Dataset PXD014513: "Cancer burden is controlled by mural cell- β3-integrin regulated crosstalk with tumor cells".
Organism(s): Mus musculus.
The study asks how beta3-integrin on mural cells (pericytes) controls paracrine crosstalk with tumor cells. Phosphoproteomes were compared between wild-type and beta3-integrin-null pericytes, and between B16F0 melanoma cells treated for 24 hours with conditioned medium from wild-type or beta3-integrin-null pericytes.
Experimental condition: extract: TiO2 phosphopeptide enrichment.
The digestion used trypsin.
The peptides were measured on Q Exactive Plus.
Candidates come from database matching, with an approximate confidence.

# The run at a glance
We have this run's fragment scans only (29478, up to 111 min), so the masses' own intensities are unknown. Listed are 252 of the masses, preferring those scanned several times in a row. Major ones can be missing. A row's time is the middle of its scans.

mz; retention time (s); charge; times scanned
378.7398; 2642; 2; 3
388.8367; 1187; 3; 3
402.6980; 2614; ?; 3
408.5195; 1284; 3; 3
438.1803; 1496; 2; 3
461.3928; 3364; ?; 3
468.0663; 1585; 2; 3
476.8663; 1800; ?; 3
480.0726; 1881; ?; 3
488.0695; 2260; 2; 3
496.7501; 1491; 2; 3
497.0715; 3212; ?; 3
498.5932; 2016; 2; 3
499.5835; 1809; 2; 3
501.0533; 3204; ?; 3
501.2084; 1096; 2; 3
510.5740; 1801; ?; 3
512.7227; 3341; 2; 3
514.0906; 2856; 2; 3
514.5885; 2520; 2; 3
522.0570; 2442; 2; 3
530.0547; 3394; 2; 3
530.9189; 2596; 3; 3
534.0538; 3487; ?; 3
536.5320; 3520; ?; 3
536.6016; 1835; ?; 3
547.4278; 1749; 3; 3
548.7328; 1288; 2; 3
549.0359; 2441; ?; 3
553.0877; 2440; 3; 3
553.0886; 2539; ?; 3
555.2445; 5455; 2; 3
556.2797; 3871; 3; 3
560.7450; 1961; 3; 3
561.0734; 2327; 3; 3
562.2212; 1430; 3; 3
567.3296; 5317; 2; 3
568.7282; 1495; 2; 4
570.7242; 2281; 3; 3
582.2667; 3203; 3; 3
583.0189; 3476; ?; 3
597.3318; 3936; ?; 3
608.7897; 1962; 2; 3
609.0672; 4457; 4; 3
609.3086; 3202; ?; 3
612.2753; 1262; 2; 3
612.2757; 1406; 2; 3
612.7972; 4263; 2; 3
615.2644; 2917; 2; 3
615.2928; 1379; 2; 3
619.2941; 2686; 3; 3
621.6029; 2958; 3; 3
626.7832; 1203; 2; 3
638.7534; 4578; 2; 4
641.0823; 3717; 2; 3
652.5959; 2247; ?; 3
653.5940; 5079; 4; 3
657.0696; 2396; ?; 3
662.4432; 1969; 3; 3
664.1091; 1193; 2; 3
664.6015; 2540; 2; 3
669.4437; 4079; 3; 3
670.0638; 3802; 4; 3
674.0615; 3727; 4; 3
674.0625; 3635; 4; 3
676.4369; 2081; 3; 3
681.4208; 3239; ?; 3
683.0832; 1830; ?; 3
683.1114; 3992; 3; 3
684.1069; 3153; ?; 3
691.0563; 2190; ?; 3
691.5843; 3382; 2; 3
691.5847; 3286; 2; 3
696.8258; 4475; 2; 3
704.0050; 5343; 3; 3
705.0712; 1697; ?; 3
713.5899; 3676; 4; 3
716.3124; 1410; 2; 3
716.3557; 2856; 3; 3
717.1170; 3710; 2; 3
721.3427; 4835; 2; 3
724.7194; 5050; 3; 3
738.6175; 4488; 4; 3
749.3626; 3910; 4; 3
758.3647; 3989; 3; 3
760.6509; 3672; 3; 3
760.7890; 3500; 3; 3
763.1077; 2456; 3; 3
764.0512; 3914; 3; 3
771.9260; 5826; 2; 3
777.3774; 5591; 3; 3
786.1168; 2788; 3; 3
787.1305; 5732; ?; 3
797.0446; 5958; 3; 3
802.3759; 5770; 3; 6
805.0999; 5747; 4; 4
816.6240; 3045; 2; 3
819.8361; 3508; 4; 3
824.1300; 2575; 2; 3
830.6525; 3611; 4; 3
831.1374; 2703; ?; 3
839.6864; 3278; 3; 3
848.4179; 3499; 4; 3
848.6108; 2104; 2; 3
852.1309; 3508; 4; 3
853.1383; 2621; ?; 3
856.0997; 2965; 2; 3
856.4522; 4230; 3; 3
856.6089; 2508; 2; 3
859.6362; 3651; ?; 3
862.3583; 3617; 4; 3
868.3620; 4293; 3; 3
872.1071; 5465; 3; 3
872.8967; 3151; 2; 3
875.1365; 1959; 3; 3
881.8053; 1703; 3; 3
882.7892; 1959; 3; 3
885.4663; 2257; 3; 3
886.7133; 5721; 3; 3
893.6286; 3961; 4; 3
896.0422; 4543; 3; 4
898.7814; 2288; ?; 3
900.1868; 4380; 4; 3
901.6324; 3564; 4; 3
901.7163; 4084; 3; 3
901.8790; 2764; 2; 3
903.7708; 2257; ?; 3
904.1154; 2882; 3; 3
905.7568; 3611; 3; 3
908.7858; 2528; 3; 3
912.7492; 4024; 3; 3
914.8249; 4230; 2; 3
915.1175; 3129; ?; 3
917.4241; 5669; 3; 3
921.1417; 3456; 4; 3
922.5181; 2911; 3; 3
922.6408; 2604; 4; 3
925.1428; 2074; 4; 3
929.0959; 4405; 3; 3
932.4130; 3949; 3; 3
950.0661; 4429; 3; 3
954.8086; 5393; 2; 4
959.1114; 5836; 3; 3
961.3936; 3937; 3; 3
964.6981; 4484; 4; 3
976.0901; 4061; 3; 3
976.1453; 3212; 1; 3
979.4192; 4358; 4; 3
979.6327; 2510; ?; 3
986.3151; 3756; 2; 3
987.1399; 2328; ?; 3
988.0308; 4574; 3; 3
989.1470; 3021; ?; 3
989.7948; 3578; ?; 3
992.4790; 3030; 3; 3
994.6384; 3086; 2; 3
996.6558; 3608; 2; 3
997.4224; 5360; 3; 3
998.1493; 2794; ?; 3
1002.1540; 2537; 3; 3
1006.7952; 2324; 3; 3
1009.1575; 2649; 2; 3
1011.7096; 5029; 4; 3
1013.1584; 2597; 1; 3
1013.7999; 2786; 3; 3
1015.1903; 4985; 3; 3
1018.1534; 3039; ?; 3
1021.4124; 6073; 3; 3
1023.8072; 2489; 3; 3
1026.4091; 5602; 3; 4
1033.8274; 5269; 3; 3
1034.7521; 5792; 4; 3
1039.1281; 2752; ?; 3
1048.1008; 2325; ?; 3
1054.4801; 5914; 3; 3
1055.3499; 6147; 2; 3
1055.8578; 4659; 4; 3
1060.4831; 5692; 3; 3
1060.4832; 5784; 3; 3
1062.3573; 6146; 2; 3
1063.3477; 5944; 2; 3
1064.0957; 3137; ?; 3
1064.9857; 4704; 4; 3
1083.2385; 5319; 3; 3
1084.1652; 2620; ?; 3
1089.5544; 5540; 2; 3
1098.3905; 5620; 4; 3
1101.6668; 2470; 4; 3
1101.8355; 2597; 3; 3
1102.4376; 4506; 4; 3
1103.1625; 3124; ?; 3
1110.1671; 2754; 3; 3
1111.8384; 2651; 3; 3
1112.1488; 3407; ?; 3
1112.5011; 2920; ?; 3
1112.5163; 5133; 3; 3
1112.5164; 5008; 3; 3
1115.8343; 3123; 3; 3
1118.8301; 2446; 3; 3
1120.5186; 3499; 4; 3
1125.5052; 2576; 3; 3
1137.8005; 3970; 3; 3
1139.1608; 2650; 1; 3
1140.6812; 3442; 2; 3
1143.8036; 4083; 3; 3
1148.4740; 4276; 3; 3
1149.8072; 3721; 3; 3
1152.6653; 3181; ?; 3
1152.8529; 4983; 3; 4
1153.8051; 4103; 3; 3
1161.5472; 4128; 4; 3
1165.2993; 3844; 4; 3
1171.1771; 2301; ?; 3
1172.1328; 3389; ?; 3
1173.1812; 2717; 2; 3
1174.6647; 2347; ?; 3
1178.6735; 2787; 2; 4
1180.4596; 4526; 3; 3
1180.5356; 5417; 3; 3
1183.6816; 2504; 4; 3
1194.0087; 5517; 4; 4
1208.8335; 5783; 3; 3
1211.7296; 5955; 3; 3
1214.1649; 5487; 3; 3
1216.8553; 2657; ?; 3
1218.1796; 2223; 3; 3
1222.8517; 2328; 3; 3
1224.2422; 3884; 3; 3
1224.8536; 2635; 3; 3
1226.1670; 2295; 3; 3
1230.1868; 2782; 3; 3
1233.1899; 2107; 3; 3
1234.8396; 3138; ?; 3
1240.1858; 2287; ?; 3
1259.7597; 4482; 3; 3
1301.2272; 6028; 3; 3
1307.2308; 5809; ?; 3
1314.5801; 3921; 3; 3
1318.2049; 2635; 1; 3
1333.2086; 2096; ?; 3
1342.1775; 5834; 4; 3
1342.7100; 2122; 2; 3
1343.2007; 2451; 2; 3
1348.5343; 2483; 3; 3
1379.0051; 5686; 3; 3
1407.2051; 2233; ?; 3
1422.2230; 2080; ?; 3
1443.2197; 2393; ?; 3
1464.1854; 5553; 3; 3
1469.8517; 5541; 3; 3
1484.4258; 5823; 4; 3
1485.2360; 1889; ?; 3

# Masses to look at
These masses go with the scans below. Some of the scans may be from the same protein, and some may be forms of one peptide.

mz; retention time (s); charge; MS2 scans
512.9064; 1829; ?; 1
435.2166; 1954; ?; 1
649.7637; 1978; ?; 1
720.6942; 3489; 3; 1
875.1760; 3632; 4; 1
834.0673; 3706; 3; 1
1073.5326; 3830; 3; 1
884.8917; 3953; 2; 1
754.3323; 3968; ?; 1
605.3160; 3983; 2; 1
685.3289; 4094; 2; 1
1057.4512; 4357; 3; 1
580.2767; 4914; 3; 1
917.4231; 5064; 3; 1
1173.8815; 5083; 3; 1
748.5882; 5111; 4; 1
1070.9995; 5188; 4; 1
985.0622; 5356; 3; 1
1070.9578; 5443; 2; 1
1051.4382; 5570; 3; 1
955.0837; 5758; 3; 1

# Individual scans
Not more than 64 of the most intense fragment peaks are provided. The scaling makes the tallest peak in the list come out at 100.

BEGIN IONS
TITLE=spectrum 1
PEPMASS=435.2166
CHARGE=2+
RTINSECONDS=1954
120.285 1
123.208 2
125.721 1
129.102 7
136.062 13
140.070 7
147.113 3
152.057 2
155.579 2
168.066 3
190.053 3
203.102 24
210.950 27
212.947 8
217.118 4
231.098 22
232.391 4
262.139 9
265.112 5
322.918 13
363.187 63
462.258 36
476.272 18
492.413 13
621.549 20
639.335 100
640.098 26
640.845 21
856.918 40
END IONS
Fragment assignments:
  147.113 y1 +K
  363.187 y3 +SE
  476.272 y4 +L
  639.335 y5 +Y
  231.098 b2 +ET
  129.102 y1-18
  203.102 a2
Putative peptide: ETYLSEK, 0.95
Protein: Natural resistance-associated macrophage protein 1 (Slc11a1, P41251)

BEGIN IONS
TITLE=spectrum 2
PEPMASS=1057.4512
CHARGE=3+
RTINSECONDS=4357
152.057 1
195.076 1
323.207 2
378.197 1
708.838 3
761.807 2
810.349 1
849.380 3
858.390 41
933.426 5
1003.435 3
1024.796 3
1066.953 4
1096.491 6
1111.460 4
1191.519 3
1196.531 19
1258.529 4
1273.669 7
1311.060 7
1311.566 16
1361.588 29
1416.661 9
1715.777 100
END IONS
Fragment assignments:
  378.197 y4
  1003.435 y9
  1416.661 y13
  708.838 y13^2
  1715.777 y16 +PSD
  858.390 y16^2
  1196.531 y22^2
  1311.060 y24^2 +ND
  1361.588 y25^2 +T
  849.380 y16-18^2
  1111.460 b11-98
  1258.529 b12-98
  1024.796 prec-98^3
  1311.566 y24^2 M+1
Putative peptide: AS(+79.97)PITNDGEDEFVPSDGLDKDEYAFSSGK, 0.90
Protein: DNA topoisomerase 2-beta (Top2b, Q64511)

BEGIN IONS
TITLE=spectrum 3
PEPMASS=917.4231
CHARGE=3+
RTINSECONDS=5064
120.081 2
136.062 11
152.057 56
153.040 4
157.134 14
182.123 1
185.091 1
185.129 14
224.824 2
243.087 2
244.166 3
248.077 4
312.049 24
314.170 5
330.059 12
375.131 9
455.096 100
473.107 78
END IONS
Fragment assignments:
  244.166 y2 +PK
  185.129 b2 +AL
  314.170 b3 +E
  157.134 a2
  120.081 immonium F
Putative peptide: ALEAELDAQHLSETFDNIDNLS(+79.97)PK, 0.55
Protein: Adenomatous polyposis coli protein (Apc, Q61315), if the peptide is right

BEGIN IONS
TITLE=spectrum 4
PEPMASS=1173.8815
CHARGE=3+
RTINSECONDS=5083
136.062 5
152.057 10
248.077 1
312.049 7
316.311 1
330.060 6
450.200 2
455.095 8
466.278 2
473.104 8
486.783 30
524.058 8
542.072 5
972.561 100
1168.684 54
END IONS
Fragment assignments:
  466.278 y4
  972.561 y10
  486.783 y10^2
  1168.684 y12 +PV
  450.200 b4
Putative peptide: SSFQITSVTTDYEGPGS(+79.97)PGASDSPVPPALAGPPPR, 0.15 / SSFQITSVTTDYEGPGSPGASDS(+79.97)PVPPALAGPPPR, 0.15 / SSFQITSVTTDY(+79.97)EGPGSPGASDSPVPPALAGPPPR, 0.10 / SSFQITSVTTDYEGPGSPGAS(+79.97)DSPVPPALAGPPPR, 0.05
Protein: TSC22 domain family protein 4 (Tsc22d4, Q9EQN3), if the peptide is right

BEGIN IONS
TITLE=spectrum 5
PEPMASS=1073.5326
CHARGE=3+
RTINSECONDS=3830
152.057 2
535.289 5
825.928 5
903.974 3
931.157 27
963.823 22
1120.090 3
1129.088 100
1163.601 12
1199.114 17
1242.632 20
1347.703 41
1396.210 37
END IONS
Fragment assignments:
  825.928 y17^2
  903.974 y18^2 +R
  1129.088 y22^2
  535.289 y10-18^2
  1120.090 y22-18^2
  1163.601 y23-98^2
  1199.114 y24-98^2
  1242.632 y25-98^2
  1347.703 y27-98^2
  1396.210 y28-98^2
Putative peptide: VETPPLSAS(+79.97)PPQQRPPGPGTGDSAQTLPSLR, 0.90
Protein: TSC22 domain family protein 4 (Tsc22d4, Q9EQN3)

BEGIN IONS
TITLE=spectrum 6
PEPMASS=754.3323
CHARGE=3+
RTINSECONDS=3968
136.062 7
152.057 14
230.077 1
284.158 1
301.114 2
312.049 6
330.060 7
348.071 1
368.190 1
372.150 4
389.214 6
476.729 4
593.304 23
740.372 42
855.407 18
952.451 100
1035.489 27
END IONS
Fragment assignments:
  389.214 y4
  593.304 y6 +GF
  740.372 y7 +F
  855.407 y8 +D
  952.451 y9 +P
  476.729 y9^2
  1035.489 y10-98
  230.077 int. GGD
  301.114 int. GGDA
Putative peptide: IGGDAATTVNNNT(+79.97)PDFGFGGQK, 0.60 / IGGDAAT(+79.97)TVNNNTPDFGFGGQK, 0.15 / IGGDAATT(+79.97)VNNNTPDFGFGGQK, 0.15
Protein: Far upstream element-binding protein 2 (Khsrp, Q3U0V1)

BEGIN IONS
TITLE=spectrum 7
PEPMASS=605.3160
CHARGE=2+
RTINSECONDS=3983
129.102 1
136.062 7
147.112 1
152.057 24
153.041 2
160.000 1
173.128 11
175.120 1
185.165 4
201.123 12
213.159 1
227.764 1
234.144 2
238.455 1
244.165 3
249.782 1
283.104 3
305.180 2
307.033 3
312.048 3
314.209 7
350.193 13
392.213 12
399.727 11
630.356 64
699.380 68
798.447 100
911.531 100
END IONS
Fragment assignments:
  175.120 y1 +R
  630.356 y6
  201.123 b2 +SI
  314.209 b3 +L
  699.380 y7-98
  350.193 y7-98^2
  798.447 y8-98
  399.727 y8-98^2
  911.531 y9-98
  173.128 a2
  185.165 int. LV-28
  213.159 int. LV
Putative peptide: SILVS(+79.97)PTGLSR, 0.99
Protein: Ribosomal RNA processing protein 1 homolog B (Rrp1b, Q91YK2)

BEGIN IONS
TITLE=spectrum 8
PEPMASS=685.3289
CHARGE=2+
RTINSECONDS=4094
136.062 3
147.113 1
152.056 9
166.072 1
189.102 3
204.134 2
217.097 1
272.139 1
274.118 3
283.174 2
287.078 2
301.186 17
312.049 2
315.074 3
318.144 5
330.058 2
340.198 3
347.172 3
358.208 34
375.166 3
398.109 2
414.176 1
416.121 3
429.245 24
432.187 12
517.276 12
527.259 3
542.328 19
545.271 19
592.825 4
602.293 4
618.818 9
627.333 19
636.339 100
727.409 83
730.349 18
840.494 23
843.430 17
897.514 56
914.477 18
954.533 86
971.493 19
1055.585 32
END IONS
Fragment assignments:
  147.113 y1 +K
  204.134 y2 +G
  301.186 y3 +P
  358.208 y4 +G
  429.245 y5 +A
  542.328 y6 +L
  727.409 y8 +GQ
  840.494 y9 +L
  897.514 y10 +G
  954.533 y11 +G
  1055.585 y12 +T
  315.074 b2 +S(+79.97)F
  416.121 b3 +T
  283.174 y3-18
  340.198 y4-18
  592.825 y13-18^2
  217.097 b2-98
  318.144 b3-98
  398.109 b3-18
  375.166 b4-98
  432.187 b5-98
  545.271 b6-98
  602.293 b7-98
  730.349 b8-98
  843.430 b9-98
  914.477 b10-98
  971.493 b11-98
  287.078 a2
  636.339 prec-98^2
Putative peptide: S(+79.97)FTGGLGQLAGPGK, 0.99
Protein: TSC22 domain family protein 4 (Tsc22d4, Q9EQN3)

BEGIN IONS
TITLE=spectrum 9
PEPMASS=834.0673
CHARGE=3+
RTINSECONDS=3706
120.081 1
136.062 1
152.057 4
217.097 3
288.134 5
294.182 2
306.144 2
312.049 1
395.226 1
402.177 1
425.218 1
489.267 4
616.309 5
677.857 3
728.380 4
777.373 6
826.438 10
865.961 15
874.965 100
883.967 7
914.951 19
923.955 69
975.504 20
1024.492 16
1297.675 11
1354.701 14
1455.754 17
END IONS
Fragment assignments:
  489.267 y5
  777.373 y16^2
  923.955 y19^2 +PPV
  1024.492 y22^2 +GGS
  306.144 b3 +FSA
  1297.675 y14-98
  1354.701 y15-98
  677.857 y15-98^2
  1455.754 y16-98
  728.380 y16-98^2
  826.438 y18-98^2
  874.965 y19-98^2
  914.951 y19-18^2
  975.504 y22-98^2
  217.097 b2-18
  288.134 b3-18
  294.182 int. PPV
  395.226 int. PPVT
  120.081 immonium F
Putative peptide: FSAFGGSPPVTGPGSASALRS(+79.97)PTSGK, 0.60 / FSAFGGSPPVTGPGSAS(+79.97)ALRSPTSGK, 0.15 / FSAFGGSPPVTGPGS(+79.97)ASALRSPTSGK, 0.10
Protein: DNA-directed RNA polymerase I subunit RPA34 (Polr1g, Q76KJ5)

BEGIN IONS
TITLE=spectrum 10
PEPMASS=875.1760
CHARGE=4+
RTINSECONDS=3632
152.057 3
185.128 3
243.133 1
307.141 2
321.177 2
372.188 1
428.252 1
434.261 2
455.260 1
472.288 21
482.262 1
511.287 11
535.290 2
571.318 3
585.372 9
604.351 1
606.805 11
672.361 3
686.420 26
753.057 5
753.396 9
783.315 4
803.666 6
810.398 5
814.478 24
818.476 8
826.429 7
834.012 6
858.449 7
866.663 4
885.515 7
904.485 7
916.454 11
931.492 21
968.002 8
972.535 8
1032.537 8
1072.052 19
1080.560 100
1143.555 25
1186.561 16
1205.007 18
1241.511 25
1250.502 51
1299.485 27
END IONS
Fragment assignments:
  472.288 y4
  585.372 y5 +L
  686.420 y6 +T
  814.478 y7 +Q
  885.515 y8 +A
  968.002 y19^2
  1080.560 y21^2 +PQ
  753.057 y22^3 +P
  428.252 b4
  916.454 b8
  1241.511 b11 +SAS(+79.97)
  455.260 y4-17
  434.261 y8-18^2
  535.290 y10-18^2
  1072.052 y21-17^2
  511.287 b5-98
  818.476 b8-98
  753.396 y22^3 M+1
Putative peptide: AKVET(+79.97)PPLSAS(+79.97)PPQQRPPGPGTGDSAQTLPSLR, 0.55 / AKVET(+79.97)PPLS(+79.97)ASPPQQRPPGPGTGDSAQTLPSLR, 0.35
Protein: TSC22 domain family protein 4 (Tsc22d4, Q9EQN3)

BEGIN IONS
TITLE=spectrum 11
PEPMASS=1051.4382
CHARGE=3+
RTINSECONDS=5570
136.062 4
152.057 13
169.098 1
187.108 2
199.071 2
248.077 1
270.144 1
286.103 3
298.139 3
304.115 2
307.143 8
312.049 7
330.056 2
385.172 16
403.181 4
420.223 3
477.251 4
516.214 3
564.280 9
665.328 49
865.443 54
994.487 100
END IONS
Fragment assignments:
  307.143 y2 +C(+57.02)K
  420.223 y3 +L
  477.251 y4 +G
  564.280 y5 +S
  665.328 y6 +T
  865.443 y8 +SL
  994.487 y9 +E
  187.108 b2 +VS
  403.181 b4 +ES
  169.098 b2-18
  298.139 b3-18
  385.172 b4-18
  286.103 int. SES-18
  304.115 int. SES
Putative peptide: VSESVADDS(+79.97)SSRDS(+79.97)FTQSLESLTSGLC(+57.02)K, 0.10 / VSESVADDSSS(+79.97)RDS(+79.97)FTQSLESLTSGLC(+57.02)K, 0.05 / VSESVADDSS(+79.97)SRDS(+79.97)FTQSLESLTSGLC(+57.02)K, 0.05 / VSESVADDS(+79.97)SS(+79.97)RDSFTQSLESLTSGLC(+57.02)K, 0.05
Protein: Lysine-specific demethylase 3B (Kdm3b, Q6ZPY7), if the peptide is right

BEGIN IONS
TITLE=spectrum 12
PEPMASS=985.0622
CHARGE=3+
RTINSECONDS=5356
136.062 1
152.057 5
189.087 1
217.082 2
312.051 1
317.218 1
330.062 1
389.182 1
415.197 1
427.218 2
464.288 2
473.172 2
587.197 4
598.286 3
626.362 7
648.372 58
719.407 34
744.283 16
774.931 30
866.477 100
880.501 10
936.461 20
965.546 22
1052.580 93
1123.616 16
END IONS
Fragment assignments:
  317.218 y3 +GLK
  464.288 y4 +F
  648.372 y6 +PS
  719.407 y7 +A
  866.477 y8 +F
  965.546 y9 +V
  1052.580 y10 +S
  1123.616 y11 +A
  217.082 b2 +SE
  587.197 b6-98
  189.087 a2
  389.182 int. PSFG
Putative peptide: SEDDS(+79.97)AKFDS(+79.97)NEEDTASVFAPSFGLK, 0.75 / S(+79.97)EDDSAKFDS(+79.97)NEEDTASVFAPSFGLK, 0.10
Protein: DNA topoisomerase 2-beta (Top2b, Q64511)

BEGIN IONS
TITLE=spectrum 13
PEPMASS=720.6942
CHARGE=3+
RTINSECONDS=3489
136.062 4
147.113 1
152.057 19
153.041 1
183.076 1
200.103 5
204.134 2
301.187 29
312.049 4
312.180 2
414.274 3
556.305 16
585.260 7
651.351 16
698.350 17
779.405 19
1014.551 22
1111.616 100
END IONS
Fragment assignments:
  147.113 y1 +K
  204.134 y2 +G
  301.187 y3 +P
  414.274 y4 +L
  1014.551 y11
  1111.616 y12 +P
  556.305 y12^2
  200.103 b2 +AQ
  183.076 b2-17
  651.351 b7-98
  779.405 b8-98
Putative peptide: AQSVS(+79.97)PVQATPSGGSAQLLPGK, 0.70 / AQS(+79.97)VSPVQATPSGGSAQLLPGK, 0.20
Protein: Protein capicua homolog (Cic, Q924A2)

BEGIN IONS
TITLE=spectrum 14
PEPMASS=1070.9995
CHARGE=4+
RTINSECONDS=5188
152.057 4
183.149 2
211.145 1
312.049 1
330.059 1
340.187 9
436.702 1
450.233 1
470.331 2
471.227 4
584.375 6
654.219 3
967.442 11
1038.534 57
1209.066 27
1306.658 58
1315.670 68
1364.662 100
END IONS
Fragment assignments:
  470.331 y4
  584.375 y5 +N
  1038.534 y19^2
  1209.066 y22^2 +SSS(+79.97)
  1364.662 y25^2 +PTL
  654.219 b6
  1315.670 y25-98^2
  183.149 int. PI-28
  211.145 int. PI
  340.187 int. PIE
  471.227 int. PIEM
Putative peptide: SSS(+79.97)PTNSLTQPIEMPTLSSS(+79.97)PTEERPTVGPGQQDNPLLK, 0.25 / SSS(+79.97)PTNSLTQPIEMPTLS(+79.97)SSPTEERPTVGPGQQDNPLLK, 0.05 / SS(+79.97)SPTNSLTQPIEMPTLSSS(+79.97)PTEERPTVGPGQQDNPLLK, 0.05
Protein: Lysine-specific demethylase 3B (Kdm3b, Q6ZPY7), if the peptide is right

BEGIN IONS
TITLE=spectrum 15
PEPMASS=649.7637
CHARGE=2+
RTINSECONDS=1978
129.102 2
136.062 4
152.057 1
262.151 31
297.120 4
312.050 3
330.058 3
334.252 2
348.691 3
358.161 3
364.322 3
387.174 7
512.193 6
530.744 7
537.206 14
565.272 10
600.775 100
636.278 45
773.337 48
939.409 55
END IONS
Fragment assignments:
  262.151 y2 +SR
  537.206 y4 +C(+57.02)D
  636.278 y5 +V
  773.337 y6 +H
  387.174 y6^2
  530.744 y9^2 +SSL
  565.272 b6-98
  939.409 b9-98
  600.775 prec-98^2
  512.193 int. HVC(+57.02)D
Putative peptide: S(+79.97)ASSLHVC(+57.02)DSR, 0.95
Protein: Serine and arginine-rich splicing factor 11 (Srsf11, F6RDI8)

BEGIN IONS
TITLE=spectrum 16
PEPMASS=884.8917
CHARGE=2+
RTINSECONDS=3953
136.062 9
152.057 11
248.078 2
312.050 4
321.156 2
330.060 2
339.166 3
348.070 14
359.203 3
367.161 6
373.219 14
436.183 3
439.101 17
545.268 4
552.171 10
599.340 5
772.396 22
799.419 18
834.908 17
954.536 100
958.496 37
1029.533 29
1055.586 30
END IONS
Fragment assignments:
  373.219 y3 +PTR
  545.268 y5 +GD
  772.396 y7 +NL
  958.496 y9 +SV
  1029.533 y10 +A
  552.171 b5
  367.161 b4-98
Putative peptide: (-17.03)-QSS(+79.97)VSSTASVNLGDPTR, 0.35 / (-17.03)-QSSVS(+79.97)STASVNLGDPTR, 0.25 / (-17.03)-QS(+79.97)SVSSTASVNLGDPTR, 0.25
Protein: Erbin (Erbin, Q80TH2)

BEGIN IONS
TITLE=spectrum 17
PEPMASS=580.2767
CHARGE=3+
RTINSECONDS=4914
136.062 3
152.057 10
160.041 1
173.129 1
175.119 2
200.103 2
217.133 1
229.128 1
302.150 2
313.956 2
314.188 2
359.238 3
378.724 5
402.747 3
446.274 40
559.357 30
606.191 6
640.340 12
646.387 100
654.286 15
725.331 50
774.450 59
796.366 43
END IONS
Fragment assignments:
  175.119 y1 +R
  359.238 y3 +LA
  446.274 y4 +S
  559.357 y5 +L
  646.387 y6 +S
  774.450 y7 +Q
  229.128 y2-17
  378.724 y7-18^2
  606.191 b5-18
  654.286 b7-98
  725.331 b8-98
  796.366 b9-98
  200.103 int. AQ
  302.150 int. PFG
Putative peptide: S(+79.97)PDPFGAAAAQSLSLAR, 0.99
Protein: TSC22 domain family protein 4 (Tsc22d4, Q9EQN3)

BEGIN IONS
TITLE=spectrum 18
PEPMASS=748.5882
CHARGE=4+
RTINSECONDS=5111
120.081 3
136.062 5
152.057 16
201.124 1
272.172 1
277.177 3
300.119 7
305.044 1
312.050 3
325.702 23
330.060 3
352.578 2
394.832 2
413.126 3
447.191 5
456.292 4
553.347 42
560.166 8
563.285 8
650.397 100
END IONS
Fragment assignments:
  272.172 y2 +PR
  456.292 y4 +AL
  553.347 y5 +P
  277.177 y5^2
  650.397 y6 +P
  325.702 y6^2
  300.119 int. PSD
  120.081 immonium F
Putative peptide: KTSFDQDS(+79.97)DVDIFPSDFTSEPPALPR, 0.10 / KTS(+79.97)FDQDSDVDIFPSDFTSEPPALPR, 0.10 / KTSFDQDSDVDIFPSDFTS(+79.97)EPPALPR, 0.10 / KTSFDQDSDVDIFPS(+79.97)DFTSEPPALPR, 0.10
Protein: DNA topoisomerase 2-beta (Top2b, Q64511), if the peptide is right

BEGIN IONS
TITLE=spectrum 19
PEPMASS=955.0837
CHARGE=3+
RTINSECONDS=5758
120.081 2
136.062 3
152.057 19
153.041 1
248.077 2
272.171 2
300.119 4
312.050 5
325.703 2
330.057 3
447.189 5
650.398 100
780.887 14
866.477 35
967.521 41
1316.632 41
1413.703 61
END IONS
Fragment assignments:
  272.171 y2 +PR
  650.398 y6
  325.703 y6^2
  866.477 y8 +SE
  967.521 y9 +T
  1413.703 y13
  780.887 y14^2 +F
  300.119 int. PSD
  447.189 int. FPSD
  120.081 immonium F
Putative peptide: TS(+79.97)FDQDSDVDIFPSDFTSEPPALPR, 0.45 / TSFDQDS(+79.97)DVDIFPSDFTSEPPALPR, 0.35 / T(+79.97)SFDQDSDVDIFPSDFTSEPPALPR, 0.10
Protein: DNA topoisomerase 2-beta (Top2b, Q64511)

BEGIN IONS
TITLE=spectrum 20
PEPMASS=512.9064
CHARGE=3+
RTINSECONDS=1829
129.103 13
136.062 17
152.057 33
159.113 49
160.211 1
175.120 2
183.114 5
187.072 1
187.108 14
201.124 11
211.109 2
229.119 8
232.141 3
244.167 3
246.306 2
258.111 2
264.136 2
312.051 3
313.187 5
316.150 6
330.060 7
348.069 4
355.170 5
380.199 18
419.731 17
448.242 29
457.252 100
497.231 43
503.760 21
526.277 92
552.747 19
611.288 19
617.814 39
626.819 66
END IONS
Fragment assignments:
  175.120 y1 +R
  232.141 y2 +G
  457.252 y4 +PQ
  497.231 y9^2
  611.288 y11^2 +VE
  187.108 b2 +SV
  316.150 b3 +E
  526.277 y5-98
  419.731 y8-98^2
  448.242 y9-98^2
  552.747 y10-18^2
  626.819 y12-98^2
  159.113 a2
  187.072 int. EG
  201.124 int. VE-28
  211.109 int. VE-18
  229.119 int. VE
  313.187 int. PSK
Putative peptide: SVEVEGPSKS(+79.97)PQGR, 0.98
Protein: ORC ubiquitin ligase 1 (Obi1, Q8K2Y0)

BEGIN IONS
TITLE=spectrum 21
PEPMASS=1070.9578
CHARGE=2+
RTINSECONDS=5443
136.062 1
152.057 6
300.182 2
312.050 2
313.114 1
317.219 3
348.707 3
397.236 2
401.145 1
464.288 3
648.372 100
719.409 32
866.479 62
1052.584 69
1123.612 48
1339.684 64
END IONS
Fragment assignments:
  317.219 y3 +GLK
  464.288 y4 +F
  648.372 y6 +PS
  719.409 y7 +A
  866.479 y8 +F
  1052.584 y10 +SV
  1123.612 y11 +A
  1339.684 y13 +DT
Putative peptide: FDS(+79.97)NEEDTASVFAPSFGLK, 0.90
Protein: DNA topoisomerase 2-beta (Top2b, Q64511)

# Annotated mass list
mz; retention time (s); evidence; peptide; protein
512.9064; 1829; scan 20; SVEVEGPSKS(+79.97)PQGR; Obi1
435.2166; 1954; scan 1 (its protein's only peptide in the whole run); ETYLSEK; Slc11a1 (rests on one peptide)
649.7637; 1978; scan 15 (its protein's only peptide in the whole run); S(+79.97)ASSLHVC(+57.02)DSR; Srsf11 (rests on one peptide)
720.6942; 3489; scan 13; AQSVS(+79.97)PVQATPSGGSAQLLPGK (site uncertain); Cic
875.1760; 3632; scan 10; AKVET(+79.97)PPLSAS(+79.97)PPQQRPPGPGTGDSAQTLPSLR (site uncertain); Tsc22d4
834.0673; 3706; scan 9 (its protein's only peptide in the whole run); FSAFGGSPPVTGPGSASALRS(+79.97)PTSGK (site uncertain); Polr1g (rests on one peptide)
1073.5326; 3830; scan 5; VETPPLSAS(+79.97)PPQQRPPGPGTGDSAQTLPSLR; Tsc22d4
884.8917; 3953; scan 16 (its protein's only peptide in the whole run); (-17.03)-QSS(+79.97)VSSTASVNLGDPTR (site uncertain); Erbin (rests on one peptide)
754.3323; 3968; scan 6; IGGDAATTVNNNT(+79.97)PDFGFGGQK (site uncertain); Khsrp
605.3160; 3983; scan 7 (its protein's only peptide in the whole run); SILVS(+79.97)PTGLSR; Rrp1b (rests on one peptide)
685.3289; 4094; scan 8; S(+79.97)FTGGLGQLAGPGK; Tsc22d4
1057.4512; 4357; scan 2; AS(+79.97)PITNDGEDEFVPSDGLDKDEYAFSSGK; Top2b
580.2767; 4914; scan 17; S(+79.97)PDPFGAAAAQSLSLAR; Tsc22d4
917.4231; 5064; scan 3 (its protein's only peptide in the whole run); ALEAELDAQHLSETFDNIDNLS(+79.97)PK (uncertain); Apc, if the peptide is right (rests on one peptide)
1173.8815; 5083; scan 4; SSFQITSVTTDYEGPGS(+79.97)PGASDSPVPPALAGPPPR (only a guess); Tsc22d4, if the peptide is right
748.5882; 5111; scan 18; KTSFDQDS(+79.97)DVDIFPSDFTSEPPALPR (only a guess); Top2b, if the peptide is right
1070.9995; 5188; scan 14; SSS(+79.97)PTNSLTQPIEMPTLSSS(+79.97)PTEERPTVGPGQQDNPLLK (only a guess); Kdm3b, if the peptide is right
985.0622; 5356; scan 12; SEDDS(+79.97)AKFDS(+79.97)NEEDTASVFAPSFGLK (site uncertain); Top2b
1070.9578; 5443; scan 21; FDS(+79.97)NEEDTASVFAPSFGLK; Top2b
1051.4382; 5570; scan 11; VSESVADDS(+79.97)SSRDS(+79.97)FTQSLESLTSGLC(+57.02)K (only a guess); Kdm3b, if the peptide is right
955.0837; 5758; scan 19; TS(+79.97)FDQDSDVDIFPSDFTSEPPALPR (site uncertain); Top2b

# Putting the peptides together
- Scans 2, 12, 19 and 21: 4 peptides of DNA topoisomerase 2-beta (Top2b, Q64511). These scans cover residues 1386-1414, 1444-1469 and 1562-1586 of its 1612 residues. Scan 18 may belong here too.
- Scans 5, 8, 10 and 17: 4 peptides of TSC22 domain family protein 4 (Tsc22d4, Q9EQN3). These scans cover residues 165-211 and 271-287 of its 387 residues. Scan 4 may belong here too.